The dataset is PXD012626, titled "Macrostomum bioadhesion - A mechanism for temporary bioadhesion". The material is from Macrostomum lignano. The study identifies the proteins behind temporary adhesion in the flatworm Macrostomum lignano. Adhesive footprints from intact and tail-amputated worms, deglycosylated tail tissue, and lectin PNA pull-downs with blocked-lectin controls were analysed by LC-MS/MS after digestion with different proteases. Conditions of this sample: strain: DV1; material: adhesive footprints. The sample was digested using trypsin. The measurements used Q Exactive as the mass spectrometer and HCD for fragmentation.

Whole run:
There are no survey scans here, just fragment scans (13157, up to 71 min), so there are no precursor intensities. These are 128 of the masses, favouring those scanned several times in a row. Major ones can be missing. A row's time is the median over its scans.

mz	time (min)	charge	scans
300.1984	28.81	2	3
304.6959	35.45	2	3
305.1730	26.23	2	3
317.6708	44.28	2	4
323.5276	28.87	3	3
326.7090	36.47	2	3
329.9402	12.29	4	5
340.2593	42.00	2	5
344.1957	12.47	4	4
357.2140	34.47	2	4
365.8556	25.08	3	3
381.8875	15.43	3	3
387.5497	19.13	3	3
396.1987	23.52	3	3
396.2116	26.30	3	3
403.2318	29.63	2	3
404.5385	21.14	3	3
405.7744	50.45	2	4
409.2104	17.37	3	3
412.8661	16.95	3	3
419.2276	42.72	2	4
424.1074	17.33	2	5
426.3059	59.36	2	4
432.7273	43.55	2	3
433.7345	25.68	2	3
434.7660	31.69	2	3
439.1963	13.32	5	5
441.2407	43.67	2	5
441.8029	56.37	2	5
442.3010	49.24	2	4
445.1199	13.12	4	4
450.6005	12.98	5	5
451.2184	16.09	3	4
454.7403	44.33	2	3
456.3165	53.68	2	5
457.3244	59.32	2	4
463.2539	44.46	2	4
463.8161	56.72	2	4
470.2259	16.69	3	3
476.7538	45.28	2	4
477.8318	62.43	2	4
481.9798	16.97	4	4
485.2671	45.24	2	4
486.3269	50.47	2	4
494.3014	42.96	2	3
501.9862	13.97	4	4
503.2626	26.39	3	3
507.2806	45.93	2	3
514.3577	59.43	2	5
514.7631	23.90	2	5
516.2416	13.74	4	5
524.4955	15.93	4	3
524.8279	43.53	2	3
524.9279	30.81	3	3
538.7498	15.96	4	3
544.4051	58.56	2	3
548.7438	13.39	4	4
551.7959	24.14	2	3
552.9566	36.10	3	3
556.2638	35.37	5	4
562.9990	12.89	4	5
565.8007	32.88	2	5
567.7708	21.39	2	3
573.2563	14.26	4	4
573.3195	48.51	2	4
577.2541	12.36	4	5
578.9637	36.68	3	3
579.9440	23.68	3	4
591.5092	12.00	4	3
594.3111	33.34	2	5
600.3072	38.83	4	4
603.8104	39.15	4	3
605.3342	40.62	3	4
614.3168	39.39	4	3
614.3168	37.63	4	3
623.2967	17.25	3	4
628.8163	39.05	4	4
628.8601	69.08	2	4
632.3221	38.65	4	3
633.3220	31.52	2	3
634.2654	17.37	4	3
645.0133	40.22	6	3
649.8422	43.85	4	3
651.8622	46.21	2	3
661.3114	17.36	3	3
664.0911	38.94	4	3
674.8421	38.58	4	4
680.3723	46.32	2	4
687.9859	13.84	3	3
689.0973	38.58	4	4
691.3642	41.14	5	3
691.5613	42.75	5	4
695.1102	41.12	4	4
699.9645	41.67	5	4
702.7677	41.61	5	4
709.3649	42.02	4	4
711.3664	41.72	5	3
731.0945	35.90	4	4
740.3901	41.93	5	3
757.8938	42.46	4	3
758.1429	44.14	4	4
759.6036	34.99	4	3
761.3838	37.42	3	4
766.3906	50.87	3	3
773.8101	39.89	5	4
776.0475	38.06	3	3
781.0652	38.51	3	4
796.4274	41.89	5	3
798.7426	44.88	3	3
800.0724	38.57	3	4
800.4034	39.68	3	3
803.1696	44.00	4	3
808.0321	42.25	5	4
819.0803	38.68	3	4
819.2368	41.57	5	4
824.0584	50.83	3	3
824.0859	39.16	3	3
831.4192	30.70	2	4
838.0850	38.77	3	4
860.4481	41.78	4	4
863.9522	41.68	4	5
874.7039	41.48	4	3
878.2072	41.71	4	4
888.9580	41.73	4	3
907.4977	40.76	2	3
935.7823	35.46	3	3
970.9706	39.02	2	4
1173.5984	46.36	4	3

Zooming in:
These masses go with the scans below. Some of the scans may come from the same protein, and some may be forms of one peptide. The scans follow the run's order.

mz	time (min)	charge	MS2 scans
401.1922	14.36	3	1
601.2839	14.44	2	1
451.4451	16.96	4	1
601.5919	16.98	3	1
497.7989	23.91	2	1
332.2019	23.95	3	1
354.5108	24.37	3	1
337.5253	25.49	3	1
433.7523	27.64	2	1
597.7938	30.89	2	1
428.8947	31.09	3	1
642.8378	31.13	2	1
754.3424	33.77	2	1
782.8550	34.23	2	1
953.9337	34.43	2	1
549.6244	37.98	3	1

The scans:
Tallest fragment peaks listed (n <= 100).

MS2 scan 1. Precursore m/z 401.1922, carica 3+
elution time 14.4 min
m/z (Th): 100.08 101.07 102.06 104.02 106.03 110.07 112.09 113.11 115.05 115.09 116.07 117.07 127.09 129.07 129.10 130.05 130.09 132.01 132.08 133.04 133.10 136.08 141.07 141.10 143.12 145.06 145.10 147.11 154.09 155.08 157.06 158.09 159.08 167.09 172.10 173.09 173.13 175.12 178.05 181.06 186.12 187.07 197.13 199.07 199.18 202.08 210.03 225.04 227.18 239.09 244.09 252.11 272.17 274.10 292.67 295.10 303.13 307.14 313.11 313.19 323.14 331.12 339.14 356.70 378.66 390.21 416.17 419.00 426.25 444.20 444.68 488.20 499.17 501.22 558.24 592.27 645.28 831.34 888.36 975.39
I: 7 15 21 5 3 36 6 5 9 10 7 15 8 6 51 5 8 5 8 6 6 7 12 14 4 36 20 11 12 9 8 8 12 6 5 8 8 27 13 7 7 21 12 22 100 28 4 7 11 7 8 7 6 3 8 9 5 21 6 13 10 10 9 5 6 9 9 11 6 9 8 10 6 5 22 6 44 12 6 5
Proposed peptides:
1. LISGGESGGHC[+57.0215]K, 99%
Explained peaks:
199.18	a2
129.10	y1-18
645.28	y6
110.07	imm(H)
202.08	int(SGG)
558.24	y5
307.14	y2
102.06	imm(E)
831.34	y8
227.18	b2
147.11	y1
488.20	y10^2
323.14	y6^2
331.12	int(SGGE)
444.20	y3
339.14	int(SGGH)
416.17	y8^2
444.68	y9^2
130.09	y1-17
244.09	int(GGE)
252.11	int(GGH)
133.04	imm(C(cam))
888.36	y9
378.66	y7-18^2
975.39	y10
501.22	y4
274.10	int(GES)

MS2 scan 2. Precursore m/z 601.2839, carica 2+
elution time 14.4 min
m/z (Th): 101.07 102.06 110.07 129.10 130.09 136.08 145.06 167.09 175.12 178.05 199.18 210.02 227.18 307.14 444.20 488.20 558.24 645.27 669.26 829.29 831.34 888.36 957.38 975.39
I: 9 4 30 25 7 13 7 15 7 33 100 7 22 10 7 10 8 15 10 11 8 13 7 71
The same neutral mass as scan 1, in a different charge state and at about the same time. Recurring here: that scan's y2, y3, y5, y6, y8, y9, y10 and y10^2.
Proposed peptides:
1. LISGGESGGHC[+57.0215]K, 99%
Explained peaks:
199.18	a2
975.39	y10
110.07	imm(H)
129.10	y1-18
227.18	b2
645.27	y6
888.36	y9
488.20	y10^2
307.14	y2
831.34	y8
558.24	y5
444.20	y3
145.06	int(SG)
957.38	y10-18
130.09	y1-17
102.06	imm(E)

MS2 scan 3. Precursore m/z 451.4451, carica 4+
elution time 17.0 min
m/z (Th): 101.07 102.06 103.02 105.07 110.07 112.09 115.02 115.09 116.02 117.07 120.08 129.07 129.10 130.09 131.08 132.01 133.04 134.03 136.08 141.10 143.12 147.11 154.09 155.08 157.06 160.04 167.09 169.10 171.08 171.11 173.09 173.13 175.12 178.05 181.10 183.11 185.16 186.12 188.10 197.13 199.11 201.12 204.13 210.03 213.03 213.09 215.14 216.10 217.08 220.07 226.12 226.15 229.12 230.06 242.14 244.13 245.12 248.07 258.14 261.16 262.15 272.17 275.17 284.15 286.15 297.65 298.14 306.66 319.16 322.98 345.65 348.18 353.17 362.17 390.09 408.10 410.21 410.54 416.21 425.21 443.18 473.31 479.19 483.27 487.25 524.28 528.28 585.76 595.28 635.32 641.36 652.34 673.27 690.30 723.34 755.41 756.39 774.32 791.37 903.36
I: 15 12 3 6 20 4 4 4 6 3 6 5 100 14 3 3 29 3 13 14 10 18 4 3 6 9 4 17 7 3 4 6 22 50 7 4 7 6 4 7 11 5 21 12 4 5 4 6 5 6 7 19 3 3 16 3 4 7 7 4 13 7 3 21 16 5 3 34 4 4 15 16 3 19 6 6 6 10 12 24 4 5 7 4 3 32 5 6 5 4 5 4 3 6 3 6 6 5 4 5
Proposed peptides:
1. C[+57.0215]SC[+57.0215]PKPAVETGHC[+57.0215]N[+0.9840]GK, 99%
Explained peaks:
129.10	y1-18
133.04	a1
204.13	y2
110.07	imm(H)
147.11	y1
130.09	y1-17
102.06	imm(E)
479.19	y4
248.07	b2
585.76	y11^2
390.09	b3-18
408.10	b3
186.12	y2-18
220.07	a2
774.32	y7
903.36	y8
443.18	y8-18^2
319.16	y3
673.27	y6
230.06	b2-18

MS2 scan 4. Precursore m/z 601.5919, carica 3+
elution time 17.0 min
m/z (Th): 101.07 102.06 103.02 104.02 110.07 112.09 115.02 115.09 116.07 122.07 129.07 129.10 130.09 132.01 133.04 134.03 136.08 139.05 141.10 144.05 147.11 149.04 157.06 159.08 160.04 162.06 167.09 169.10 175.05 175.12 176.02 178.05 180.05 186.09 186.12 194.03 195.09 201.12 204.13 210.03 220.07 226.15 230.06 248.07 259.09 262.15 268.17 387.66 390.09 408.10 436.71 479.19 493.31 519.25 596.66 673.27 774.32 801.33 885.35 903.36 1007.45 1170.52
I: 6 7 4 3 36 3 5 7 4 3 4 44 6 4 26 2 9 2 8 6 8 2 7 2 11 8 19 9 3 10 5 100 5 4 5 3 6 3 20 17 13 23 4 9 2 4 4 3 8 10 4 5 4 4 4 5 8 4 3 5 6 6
The same neutral mass as scan 3, at another charge and at about the same time. Shared peaks include that scan's b2, b3, y1, y2, y4, y6, y7 and y8.
Proposed peptides:
1. C[+57.0215]SC[+57.0215]PKPAVETGHC[+57.0215]N[+0.9840]GK, 99%
Explained peaks:
129.10	y1-18
110.07	imm(H)
133.04	a1
204.13	y2
220.07	a2
408.10	b3
248.07	b2
147.11	y1
774.32	y7
390.09	b3-18
102.06	imm(E)
1170.52	y11
130.09	y1-17
673.27	y6
903.36	y8
479.19	y4
186.12	y2-18
801.33	b7
230.06	b2-18
268.17	int(PAV)
493.31	int(PKPAV)
885.35	y8-18
387.66	y7^2

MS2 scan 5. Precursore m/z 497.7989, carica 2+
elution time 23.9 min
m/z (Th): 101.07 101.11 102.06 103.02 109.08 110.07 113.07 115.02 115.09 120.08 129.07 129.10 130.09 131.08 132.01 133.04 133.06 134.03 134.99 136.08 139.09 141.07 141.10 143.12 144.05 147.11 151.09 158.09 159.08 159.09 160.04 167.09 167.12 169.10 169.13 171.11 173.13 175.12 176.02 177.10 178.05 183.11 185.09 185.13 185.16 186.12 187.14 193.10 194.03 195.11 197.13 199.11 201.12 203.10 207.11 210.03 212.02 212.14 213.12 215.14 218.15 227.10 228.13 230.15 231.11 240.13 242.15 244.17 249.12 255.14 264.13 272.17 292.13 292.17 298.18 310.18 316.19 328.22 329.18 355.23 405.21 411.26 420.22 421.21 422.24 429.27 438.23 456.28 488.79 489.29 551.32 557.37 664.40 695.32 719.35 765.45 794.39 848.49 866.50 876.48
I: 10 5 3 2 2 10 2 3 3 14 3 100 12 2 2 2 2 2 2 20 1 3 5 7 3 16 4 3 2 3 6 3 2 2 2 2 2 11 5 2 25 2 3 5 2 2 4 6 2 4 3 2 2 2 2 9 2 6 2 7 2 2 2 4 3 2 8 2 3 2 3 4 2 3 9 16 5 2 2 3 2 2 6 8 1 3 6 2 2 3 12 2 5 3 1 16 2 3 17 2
Proposed peptides:
1. KTTILQYK, 99%
Explained peaks:
129.10	y1-18
136.08	imm(Y)
866.50	y7
147.11	y1
765.45	y6
310.18	y2
551.32	y4
130.09	y1-17
101.07	imm(Q)
298.18	int(TTI-18)
421.21	y3-17
212.14	b2-18
420.22	y3-18
438.23	y3
664.40	y5
101.11	a1
316.19	int(TTI)
230.15	b2
429.27	int(TTIL)
355.23	int(ILQ)
848.49	b7
489.29	p-17^2
292.17	y2-18
328.22	int(TIL)
213.12	b2-17
456.28	int(TILQ)
488.79	p-18^2
557.37	b5
405.21	int(LQY)

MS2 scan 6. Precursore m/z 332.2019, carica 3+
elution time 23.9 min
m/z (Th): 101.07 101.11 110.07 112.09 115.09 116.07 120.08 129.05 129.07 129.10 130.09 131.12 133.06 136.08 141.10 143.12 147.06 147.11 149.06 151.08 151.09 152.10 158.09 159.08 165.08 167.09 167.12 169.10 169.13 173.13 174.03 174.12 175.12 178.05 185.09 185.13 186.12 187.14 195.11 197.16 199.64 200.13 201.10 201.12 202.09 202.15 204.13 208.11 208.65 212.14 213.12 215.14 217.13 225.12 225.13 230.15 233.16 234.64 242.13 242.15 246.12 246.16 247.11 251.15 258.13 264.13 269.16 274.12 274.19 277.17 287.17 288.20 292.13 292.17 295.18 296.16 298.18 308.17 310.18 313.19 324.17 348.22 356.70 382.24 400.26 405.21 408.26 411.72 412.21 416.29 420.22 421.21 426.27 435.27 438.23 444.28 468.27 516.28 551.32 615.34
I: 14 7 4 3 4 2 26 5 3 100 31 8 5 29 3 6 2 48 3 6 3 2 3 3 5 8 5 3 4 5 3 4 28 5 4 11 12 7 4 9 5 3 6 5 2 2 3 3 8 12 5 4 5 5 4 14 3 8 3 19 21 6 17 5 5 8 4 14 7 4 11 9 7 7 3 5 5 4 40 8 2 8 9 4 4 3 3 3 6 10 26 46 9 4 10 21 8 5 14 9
The same neutral mass as scan 5, in a different charge state and at about the same time. Shared peaks include that scan's b2, y1, y2, y3 and y4.
Proposed peptides:
1. KTTILQYK, 99%
Explained peaks:
129.10	y1-18
147.11	y1
421.21	y3-17
310.18	y2
130.09	y1-17
136.08	imm(Y)
420.22	y3-18
444.28	b4
101.07	imm(Q)
551.32	y4
230.15	b2
212.14	b2-18
438.23	y3
416.29	a4
426.27	b4-18
313.19	b3-18
101.11	a1
292.17	y2-18
213.12	b2-17
405.21	int(LQY)
202.15	a2

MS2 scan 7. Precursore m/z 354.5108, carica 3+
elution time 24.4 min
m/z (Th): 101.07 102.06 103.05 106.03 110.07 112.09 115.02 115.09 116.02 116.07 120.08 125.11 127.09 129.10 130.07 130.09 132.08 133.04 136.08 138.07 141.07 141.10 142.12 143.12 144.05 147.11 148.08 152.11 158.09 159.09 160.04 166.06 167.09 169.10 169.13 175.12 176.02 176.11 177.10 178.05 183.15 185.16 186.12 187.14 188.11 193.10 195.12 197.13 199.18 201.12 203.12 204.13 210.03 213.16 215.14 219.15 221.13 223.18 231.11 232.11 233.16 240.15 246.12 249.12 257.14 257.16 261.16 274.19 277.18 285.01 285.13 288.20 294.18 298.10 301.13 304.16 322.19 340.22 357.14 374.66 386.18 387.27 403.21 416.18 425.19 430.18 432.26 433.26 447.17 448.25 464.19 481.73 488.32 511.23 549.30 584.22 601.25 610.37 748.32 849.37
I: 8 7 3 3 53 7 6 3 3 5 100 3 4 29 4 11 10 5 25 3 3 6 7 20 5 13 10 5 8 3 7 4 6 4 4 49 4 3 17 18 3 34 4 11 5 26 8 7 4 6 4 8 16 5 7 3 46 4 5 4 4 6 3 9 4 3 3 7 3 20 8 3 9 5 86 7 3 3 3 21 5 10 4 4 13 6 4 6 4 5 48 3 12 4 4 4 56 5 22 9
Proposed peptides:
1. VLTFHC[+57.0215]ER, 99%
Explained peaks:
120.08	imm(F)
301.13	y4^2
601.25	y4
110.07	imm(H)
175.12	y1
464.19	y3
221.13	int(TF-28)
185.16	a2
748.32	y5
374.66	y5^2
425.19	y6^2
187.14	int(LT-28)
249.12	int(TF)
849.37	y6
158.09	y1-17
285.13	int(FH)
112.09	imm(R-17)
215.14	int(LT)
304.16	y2
197.13	int(LT-18)
102.06	imm(E)
213.16	b2
298.10	int(HC[+57.0215])
386.18	int(TFH)
231.11	int(TF-18)
133.04	imm(C(cam))
257.14	int(FH-28)
447.17	y3-17
416.18	y6-18^2
584.22	y4-17
481.73	y7^2

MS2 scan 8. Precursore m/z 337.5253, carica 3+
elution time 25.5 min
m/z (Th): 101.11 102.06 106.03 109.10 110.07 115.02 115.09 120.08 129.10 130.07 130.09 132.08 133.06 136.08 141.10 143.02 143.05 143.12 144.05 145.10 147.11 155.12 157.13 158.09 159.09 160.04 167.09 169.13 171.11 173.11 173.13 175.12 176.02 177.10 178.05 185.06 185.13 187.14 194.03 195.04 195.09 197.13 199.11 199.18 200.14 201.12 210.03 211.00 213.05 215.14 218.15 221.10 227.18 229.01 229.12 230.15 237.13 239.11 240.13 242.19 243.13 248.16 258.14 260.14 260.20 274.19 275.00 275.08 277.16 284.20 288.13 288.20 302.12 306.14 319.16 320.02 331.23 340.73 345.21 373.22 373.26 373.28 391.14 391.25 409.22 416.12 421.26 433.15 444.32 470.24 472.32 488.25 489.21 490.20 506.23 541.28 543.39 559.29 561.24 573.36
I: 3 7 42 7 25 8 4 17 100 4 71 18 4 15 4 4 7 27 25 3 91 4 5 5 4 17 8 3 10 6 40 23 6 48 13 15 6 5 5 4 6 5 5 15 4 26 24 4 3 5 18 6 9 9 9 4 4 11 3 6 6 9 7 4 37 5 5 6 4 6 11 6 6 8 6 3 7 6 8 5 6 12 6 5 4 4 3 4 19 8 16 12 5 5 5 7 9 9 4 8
Proposed peptides:
1. DNTHVALLK, 99%
Explained peaks:
129.10	y1-18
147.11	y1
130.09	y1-17
260.20	y2
110.07	imm(H)
444.32	y4
373.28	y3
543.39	y5
340.73	y6^2
284.20	int(VAL)
242.19	y2-18
187.14	y3^2
391.25	y7^2
409.22	int(THVA)
421.26	int(HVAL)
101.11	imm(K)
213.05	b2-17

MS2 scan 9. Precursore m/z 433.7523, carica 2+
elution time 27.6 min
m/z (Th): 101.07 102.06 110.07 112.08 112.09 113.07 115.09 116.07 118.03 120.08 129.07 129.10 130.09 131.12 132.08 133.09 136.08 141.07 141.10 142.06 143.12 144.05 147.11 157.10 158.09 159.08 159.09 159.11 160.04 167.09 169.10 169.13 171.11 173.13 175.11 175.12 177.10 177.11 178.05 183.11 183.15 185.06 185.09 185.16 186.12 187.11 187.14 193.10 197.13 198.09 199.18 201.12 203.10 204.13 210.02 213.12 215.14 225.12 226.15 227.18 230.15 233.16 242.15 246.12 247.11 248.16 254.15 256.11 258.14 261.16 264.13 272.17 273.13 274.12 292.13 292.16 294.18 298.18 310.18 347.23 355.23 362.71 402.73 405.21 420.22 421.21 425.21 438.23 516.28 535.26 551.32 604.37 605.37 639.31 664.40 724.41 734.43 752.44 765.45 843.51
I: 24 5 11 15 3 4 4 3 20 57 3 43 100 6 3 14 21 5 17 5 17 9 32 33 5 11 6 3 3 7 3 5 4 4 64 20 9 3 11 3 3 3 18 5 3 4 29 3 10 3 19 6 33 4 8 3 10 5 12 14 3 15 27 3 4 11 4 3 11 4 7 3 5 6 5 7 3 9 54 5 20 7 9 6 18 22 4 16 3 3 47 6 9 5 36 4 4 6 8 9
Relative to scan 5, this peptide measures about 128.09 Da lighter. Recurring here: scan 5's y1, y2, y3, y4, y5 and y6.
Proposed peptides:
1. TTILQYK, 99%
Explained peaks:
130.09	y1-17
175.11	a2
310.18	y2
551.32	y4
129.10	y1-18
664.40	y5
203.10	b2
147.11	y1
101.07	imm(Q)
421.21	y3-17
136.08	imm(Y)
355.23	int(ILQ)
185.09	b2-18
420.22	y3-18
438.23	y3
298.18	b3-18
765.45	y6
292.16	y2-18
405.21	int(LQY)

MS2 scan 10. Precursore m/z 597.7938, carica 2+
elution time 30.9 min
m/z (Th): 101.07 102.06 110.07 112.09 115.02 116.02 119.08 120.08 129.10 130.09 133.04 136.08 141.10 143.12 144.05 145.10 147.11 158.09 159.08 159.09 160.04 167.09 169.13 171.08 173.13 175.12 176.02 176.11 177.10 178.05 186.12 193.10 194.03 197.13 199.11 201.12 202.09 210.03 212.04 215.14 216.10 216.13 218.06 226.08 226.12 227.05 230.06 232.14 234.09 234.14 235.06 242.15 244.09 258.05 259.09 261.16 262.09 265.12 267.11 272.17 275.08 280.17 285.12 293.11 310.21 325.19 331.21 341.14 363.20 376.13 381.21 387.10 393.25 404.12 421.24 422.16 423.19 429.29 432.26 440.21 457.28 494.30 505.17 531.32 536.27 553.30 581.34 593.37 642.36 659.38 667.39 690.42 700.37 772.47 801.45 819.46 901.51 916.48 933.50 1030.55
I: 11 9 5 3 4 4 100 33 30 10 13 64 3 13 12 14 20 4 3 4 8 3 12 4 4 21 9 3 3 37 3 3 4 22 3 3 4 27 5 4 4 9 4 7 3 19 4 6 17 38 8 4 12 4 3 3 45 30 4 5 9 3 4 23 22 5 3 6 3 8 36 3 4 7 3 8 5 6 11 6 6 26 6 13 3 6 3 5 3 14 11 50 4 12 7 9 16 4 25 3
Proposed peptides:
1. TC[+57.0215]NEPVLFSK, 99%
Explained peaks:
690.42	y6
262.09	b2
234.14	y2
381.21	y3
120.08	imm(F)
129.10	y1-18
494.30	y4
933.50	y8
310.21	int(PVL)
147.11	y1
234.09	a2
133.04	imm(C(cam))
130.09	y1-17
102.06	imm(E)
216.13	y2-18
819.46	y7
376.13	b3
404.12	int(C[+57.0215]NE)
801.45	y7-18
457.28	int(PVLF)
505.17	b4
440.21	int(NEPV)
341.14	int(NEP)
593.37	y5
916.48	y8-17
363.20	y3-18

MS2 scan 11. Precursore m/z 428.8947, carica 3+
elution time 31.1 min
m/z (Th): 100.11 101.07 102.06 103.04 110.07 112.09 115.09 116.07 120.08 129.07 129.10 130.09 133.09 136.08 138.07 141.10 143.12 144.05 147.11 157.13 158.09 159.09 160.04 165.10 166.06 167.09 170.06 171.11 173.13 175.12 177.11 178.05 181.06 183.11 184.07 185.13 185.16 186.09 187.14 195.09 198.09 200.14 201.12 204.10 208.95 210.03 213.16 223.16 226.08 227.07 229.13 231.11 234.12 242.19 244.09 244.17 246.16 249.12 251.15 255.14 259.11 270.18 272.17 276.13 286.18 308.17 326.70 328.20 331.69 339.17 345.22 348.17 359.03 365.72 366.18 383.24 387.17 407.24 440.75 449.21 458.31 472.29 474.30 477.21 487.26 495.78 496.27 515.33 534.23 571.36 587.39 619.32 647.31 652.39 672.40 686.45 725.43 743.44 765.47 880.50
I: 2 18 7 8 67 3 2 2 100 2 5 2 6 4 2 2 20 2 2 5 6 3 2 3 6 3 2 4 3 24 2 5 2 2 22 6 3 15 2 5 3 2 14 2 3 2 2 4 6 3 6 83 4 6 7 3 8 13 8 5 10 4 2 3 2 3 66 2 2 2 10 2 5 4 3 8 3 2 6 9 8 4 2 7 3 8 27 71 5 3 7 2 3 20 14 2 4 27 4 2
Proposed peptides:
1. EFQDIHGLVAR, 99%
Explained peaks:
120.08	imm(F)
515.33	y5
110.07	imm(H)
326.70	y6^2
496.27	y9-17^2
175.12	y1
652.39	y6
143.12	int(GL-28)
101.07	imm(Q)
249.12	a2
259.11	b2-18
345.22	y3
246.16	y2
495.78	y9-18^2
251.15	int(IH)
458.31	y4
383.24	y7^2
102.06	a1
244.09	int(QD)
440.75	y8^2
158.09	y1-17
229.13	y2-17
195.09	int(HG)
270.18	int(GLV)
171.11	int(GL)
223.16	int(IH-28)
765.47	y7
276.13	int(FQ)
366.18	int(DIH)
308.17	int(IHG)
387.17	b3-18
112.09	imm(R-17)
185.16	int(LV-28)
167.09	int(HG-28)
880.50	y8
328.20	y3-17
407.24	int(HGLV)
213.16	int(LV)

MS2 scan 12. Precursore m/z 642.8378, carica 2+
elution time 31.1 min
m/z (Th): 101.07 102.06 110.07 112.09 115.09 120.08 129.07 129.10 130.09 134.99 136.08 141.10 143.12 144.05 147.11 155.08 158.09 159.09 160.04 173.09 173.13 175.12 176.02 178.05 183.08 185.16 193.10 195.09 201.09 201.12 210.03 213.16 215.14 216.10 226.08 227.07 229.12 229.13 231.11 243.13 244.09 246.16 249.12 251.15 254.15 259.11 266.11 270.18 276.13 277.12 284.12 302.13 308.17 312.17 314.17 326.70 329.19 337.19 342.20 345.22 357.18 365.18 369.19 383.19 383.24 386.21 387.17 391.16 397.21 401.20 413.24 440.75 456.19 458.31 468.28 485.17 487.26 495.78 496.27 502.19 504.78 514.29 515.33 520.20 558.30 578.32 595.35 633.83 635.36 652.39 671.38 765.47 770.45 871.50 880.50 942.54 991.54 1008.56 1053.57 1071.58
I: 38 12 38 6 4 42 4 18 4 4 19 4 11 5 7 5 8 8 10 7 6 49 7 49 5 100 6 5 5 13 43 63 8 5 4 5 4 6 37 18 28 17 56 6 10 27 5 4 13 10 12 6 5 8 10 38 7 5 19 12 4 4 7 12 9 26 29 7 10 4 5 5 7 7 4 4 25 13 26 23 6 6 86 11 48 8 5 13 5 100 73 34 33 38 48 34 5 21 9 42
The same neutral mass as scan 11, in a different charge state and at about the same time. Shared peaks include scan 11's y4, y5, y6, y6^2, y7, y7^2, y8 and y8^2.
Proposed peptides:
1. EFQDIHGLVAR, 99%
Explained peaks:
652.39	y6
515.33	y5
249.12	a2
175.12	y1
880.50	y8
120.08	imm(F)
110.07	imm(H)
101.07	imm(Q)
326.70	y6^2
765.47	y7
387.17	b3-18
244.09	int(QD)
259.11	b2-18
496.27	y9-17^2
502.19	b4-18
1008.56	y9
246.16	y2
633.83	p-18^2
201.12	int(DI-28)
276.13	int(FQ)
495.78	y9-18^2
102.06	a1
345.22	y3
520.20	b4
277.12	b2
383.24	y7^2
578.32	y10^2
158.09	y1-17
391.16	int(FQD)
458.31	y4
112.09	imm(R-17)
504.78	y9^2
229.13	y2-17
251.15	int(IH)
635.36	y6-17
195.09	int(HG)
308.17	int(IHG)
991.54	y9-17
440.75	y8^2
216.10	int(QD-28)
229.12	int(DI)
357.18	int(QDI)
270.18	int(GLV)
Probably co-isolated: VLEATVIATGPGR (2+, m/z 642.37): b2 213.16, y3 329.19, b3 342.20, y4 386.21, b4 413.24, y5 487.26, b5 514.29, y6 558.30, y7 671.38, y8 770.45, y9 871.50, y10 942.54, y11 1071.58

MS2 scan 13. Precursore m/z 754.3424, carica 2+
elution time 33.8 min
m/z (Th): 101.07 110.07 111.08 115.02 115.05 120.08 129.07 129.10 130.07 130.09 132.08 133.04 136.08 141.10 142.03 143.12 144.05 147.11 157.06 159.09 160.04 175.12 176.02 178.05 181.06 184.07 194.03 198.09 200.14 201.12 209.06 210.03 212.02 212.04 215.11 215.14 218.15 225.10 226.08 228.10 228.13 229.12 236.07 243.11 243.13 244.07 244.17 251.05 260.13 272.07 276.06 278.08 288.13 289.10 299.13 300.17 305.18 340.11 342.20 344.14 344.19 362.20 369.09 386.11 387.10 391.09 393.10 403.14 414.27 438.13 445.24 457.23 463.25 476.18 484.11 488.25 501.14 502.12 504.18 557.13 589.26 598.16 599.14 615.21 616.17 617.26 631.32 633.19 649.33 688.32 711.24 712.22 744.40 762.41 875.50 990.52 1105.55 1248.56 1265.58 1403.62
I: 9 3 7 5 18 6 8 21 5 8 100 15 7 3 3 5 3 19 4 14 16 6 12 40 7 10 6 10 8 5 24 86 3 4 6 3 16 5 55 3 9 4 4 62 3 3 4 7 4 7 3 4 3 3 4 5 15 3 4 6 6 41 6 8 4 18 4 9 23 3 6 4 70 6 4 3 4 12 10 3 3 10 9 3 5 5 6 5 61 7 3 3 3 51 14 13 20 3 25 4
Proposed peptides:
1. NQC[+57.0215]DDILWTGSAK, 99%
Explained peaks:
463.25	y5
243.11	b2
649.33	y6
226.08	b2-17
762.41	y7
362.20	y4
1265.58	y11
129.10	y1-18
1105.55	y10
147.11	y1
391.09	int(C[+57.0215]DD)
218.15	y2
133.04	imm(C(cam))
305.18	y3
159.09	imm(W)
875.50	y8
990.52	y9
504.18	int(C[+57.0215]DDI)
101.07	imm(Q)
403.14	b3
130.09	y1-17
200.14	y2-18
386.11	b3-17
688.32	y12-18^2
631.32	y6-18
215.11	a2
344.14	int(DDI)
445.24	y5-18
344.19	y4-18
225.10	b2-18
300.17	int(LW)
633.19	b5
201.12	y2-17
616.17	b5-17
229.12	int(DI)
457.23	int(DDIL)
342.20	int(DIL)
501.14	b4-17
288.13	int(WT)
289.10	int(QC[+57.0215])
276.06	int(C[+57.0215]D)
1248.56	y11-17
744.40	y7-18

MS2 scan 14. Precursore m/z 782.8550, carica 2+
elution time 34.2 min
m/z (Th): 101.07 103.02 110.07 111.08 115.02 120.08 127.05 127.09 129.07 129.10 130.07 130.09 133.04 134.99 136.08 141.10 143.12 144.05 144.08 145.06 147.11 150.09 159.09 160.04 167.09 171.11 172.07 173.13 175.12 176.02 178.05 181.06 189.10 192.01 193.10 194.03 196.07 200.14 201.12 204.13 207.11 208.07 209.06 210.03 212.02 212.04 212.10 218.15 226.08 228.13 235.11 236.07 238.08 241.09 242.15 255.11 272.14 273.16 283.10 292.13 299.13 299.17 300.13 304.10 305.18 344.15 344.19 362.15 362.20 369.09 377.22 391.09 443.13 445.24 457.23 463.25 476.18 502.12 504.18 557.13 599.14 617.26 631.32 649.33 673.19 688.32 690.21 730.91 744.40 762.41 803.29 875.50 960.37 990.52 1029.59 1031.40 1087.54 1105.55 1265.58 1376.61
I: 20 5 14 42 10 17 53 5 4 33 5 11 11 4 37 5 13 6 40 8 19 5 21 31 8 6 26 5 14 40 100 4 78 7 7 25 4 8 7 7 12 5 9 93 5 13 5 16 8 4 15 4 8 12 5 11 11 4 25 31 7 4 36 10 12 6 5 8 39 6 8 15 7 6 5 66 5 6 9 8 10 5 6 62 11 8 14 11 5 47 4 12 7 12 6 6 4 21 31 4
Compared with scan 13, this peptide measures about 57.03 Da heavier. Recurring here: scan 13's y4, y5, y6, y7, y8, y9, y10 and y11. Shifted by that mass: that scan's b2 to 300.13, b5 to 690.21.
Proposed peptides:
1. [+57.0215]-NQC[+57.0215]DDILWTGSAK, 85%
Explained peaks:
463.25	y5
649.33	y6
762.41	y7
144.08	a1
362.20	y4
300.13	b2
129.10	y1-18
1265.58	y11
172.07	b1
283.10	b2-17
1105.55	y10
159.09	imm(W)
101.07	imm(Q)
147.11	y1
218.15	y2
391.09	int(C[+57.0215]DD)
690.21	b5
875.50	y8
990.52	y9
305.18	y3
272.14	a2
130.09	y1-17
133.04	imm(C(cam))
673.19	b5-17
504.18	int(C[+57.0215]DDI)
200.14	y2-18
688.32	y12-18^2
443.13	b3-17
201.12	y2-17
445.24	y5-18
631.32	y6-18
344.15	int(DDI)
344.19	y4-18
744.40	y7-18
457.23	int(DDIL)
1087.54	y10-18
803.29	b6
1376.61	y12-17

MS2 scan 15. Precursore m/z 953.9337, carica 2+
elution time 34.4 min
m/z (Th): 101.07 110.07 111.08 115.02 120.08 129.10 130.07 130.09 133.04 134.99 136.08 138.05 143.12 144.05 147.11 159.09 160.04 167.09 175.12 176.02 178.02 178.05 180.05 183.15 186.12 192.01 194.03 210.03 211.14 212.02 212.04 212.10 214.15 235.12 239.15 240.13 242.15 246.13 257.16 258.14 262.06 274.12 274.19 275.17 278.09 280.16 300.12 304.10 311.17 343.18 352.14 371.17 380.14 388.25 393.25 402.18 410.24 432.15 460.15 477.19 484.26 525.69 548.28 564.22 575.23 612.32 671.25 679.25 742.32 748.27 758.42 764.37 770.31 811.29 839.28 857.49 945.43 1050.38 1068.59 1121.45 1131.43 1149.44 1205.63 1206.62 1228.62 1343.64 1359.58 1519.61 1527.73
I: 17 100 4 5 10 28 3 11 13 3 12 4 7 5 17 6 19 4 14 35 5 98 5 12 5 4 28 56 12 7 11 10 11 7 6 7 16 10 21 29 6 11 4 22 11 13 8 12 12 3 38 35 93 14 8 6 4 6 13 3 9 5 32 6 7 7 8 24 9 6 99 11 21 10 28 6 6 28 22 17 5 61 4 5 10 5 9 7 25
Proposed peptides:
1. C[+39.9949]VHPSDC[+57.0215]PNVPIC[+57.0215]IQK, 70%
Explained peaks:
110.07	imm(H)
758.42	y6
380.14	b3
1149.44	b10
352.14	a3
371.17	int(PIC[+57.0215])
548.28	y4
258.14	y2-17
839.28	b7
1050.38	b9
129.10	y1-18
1527.73	y13
679.25	b6
275.17	y2
1068.59	y9
257.16	y2-18
101.07	imm(Q)
1121.45	a10
147.11	y1
242.15	int(IQ)
388.25	y3
460.15	int(PSDC[+57.0215])
133.04	imm(C(cam))
211.14	int(PI)
311.17	int(PNV)
183.15	int(PI-28)
274.12	int(IC[+57.0215])
130.09	y1-17
214.15	int(IQ-28)
764.37	y13^2
1228.62	y10
246.13	int(IC[+57.0215]-28)
212.10	int(PN)
811.29	a7
1359.58	b12
484.26	int(PIC[+57.0215]I)
671.25	int(PSDC[+57.0215]PN)
300.12	int(PSD)
235.12	int(HP)
612.32	int(PIC[+57.0215]IQ)
575.23	b10^2
1519.61	b13
402.18	int(C[+57.0215]IQ)
857.49	y7
564.22	b5
945.43	p-17^2
525.69	b9^2
1343.64	y11
1131.43	b10-18
477.19	b4

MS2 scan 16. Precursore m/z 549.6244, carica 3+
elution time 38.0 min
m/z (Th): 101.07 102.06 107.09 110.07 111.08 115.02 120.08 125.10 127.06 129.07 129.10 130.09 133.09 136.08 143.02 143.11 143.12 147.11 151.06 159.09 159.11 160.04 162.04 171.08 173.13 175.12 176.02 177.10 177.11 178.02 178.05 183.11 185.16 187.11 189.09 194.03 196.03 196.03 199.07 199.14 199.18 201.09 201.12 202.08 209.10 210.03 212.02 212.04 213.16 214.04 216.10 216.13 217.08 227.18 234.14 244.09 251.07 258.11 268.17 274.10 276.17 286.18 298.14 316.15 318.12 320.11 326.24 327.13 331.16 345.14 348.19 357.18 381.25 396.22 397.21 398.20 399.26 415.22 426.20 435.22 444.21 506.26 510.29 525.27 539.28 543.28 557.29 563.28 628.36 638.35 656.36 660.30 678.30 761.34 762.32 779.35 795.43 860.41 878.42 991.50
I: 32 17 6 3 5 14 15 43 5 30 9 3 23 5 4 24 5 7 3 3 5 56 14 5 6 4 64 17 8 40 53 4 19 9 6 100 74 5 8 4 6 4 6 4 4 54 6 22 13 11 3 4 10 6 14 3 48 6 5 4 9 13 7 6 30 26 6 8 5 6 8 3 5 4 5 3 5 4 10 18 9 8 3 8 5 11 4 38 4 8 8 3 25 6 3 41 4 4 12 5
Proposed peptides:
1. GAESVVILVTDGASNSK, 99%
Explained peaks:
779.35	y8
563.28	y6
101.07	a2
129.07	b2
678.30	y7
435.22	y4
102.06	imm(E)
234.14	y2
286.18	int(SVV)
878.42	y9
543.28	b6
426.20	b5-18
129.10	y1-18
444.21	b5
656.36	b7
348.19	y3
327.13	b4-18
638.35	b7-18
506.26	y5
525.27	b6-18
147.11	y1
298.14	int(ESV-18)
345.14	b4
258.11	b3
761.34	y8-18
326.24	int(VIL)
316.15	int(ESV)
268.17	int(SVV-18)
399.26	int(SVVI)
991.50	y10
331.16	y3-17
216.13	y2-18
795.43	y16^2
274.10	int(TDG)
415.22	int(ESVV)
860.41	y9-18
628.36	a7
660.30	y7-18
130.09	y1-17
762.32	y8-17
244.09	int(DGA)
216.10	int(GAS)

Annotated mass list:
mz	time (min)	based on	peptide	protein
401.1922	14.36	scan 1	LISGGESGGHC[+57.0215]K	VWFA domain-containing protein (A0A267FF17)
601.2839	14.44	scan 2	LISGGESGGHC[+57.0215]K	VWFA domain-containing protein (A0A267FF17)
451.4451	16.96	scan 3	C[+57.0215]SC[+57.0215]PKPAVETGHC[+57.0215]N[+0.9840]GK	VWFA domain-containing protein (A0A267FF17)
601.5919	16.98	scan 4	C[+57.0215]SC[+57.0215]PKPAVETGHC[+57.0215]N[+0.9840]GK	VWFA domain-containing protein (A0A267FF17)
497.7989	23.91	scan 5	KTTILQYK	VWFA domain-containing protein (A0A267FF17)
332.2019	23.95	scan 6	KTTILQYK	VWFA domain-containing protein (A0A267FF17)
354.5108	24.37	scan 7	VLTFHC[+57.0215]ER	VWFA domain-containing protein (A0A267FF17)
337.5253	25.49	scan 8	DNTHVALLK	VWFA domain-containing protein (A0A267FF17)
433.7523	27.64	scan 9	TTILQYK	VWFA domain-containing protein (A0A267FF17)
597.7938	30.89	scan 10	TC[+57.0215]NEPVLFSK	VWFA domain-containing protein (A0A267FF17)
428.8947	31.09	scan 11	EFQDIHGLVAR	VWFA domain-containing protein (A0A267FF17)
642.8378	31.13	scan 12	EFQDIHGLVAR	VWFA domain-containing protein (A0A267FF17)
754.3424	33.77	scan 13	NQC[+57.0215]DDILWTGSAK	VWFA domain-containing protein (A0A267FF17)
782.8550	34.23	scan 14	[+57.0215]-NQC[+57.0215]DDILWTGSAK	VWFA domain-containing protein (A0A267FF17)
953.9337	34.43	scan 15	C[+39.9949]VHPSDC[+57.0215]PNVPIC[+57.0215]IQK (uncertain)	VWFA domain-containing protein (A0A267FF17), if the peptide is right
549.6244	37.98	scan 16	GAESVVILVTDGASNSK	VWFA domain-containing protein (A0A267FF17)

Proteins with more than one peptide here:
- Scans 1, 2, 3, 4, 5, 6, 7, 8, 9, 10, 11, 12, 13, 14 and 16: 10 peptides of VWFA domain-containing protein (BOX15_Mlig011403g2, A0A267FF17). These scans cover residues 483-492, 701-719, 826-845, 899-914, 929-941, 986-994 and 1057-1073 of its 1513 residues. Scan 15 may belong here too.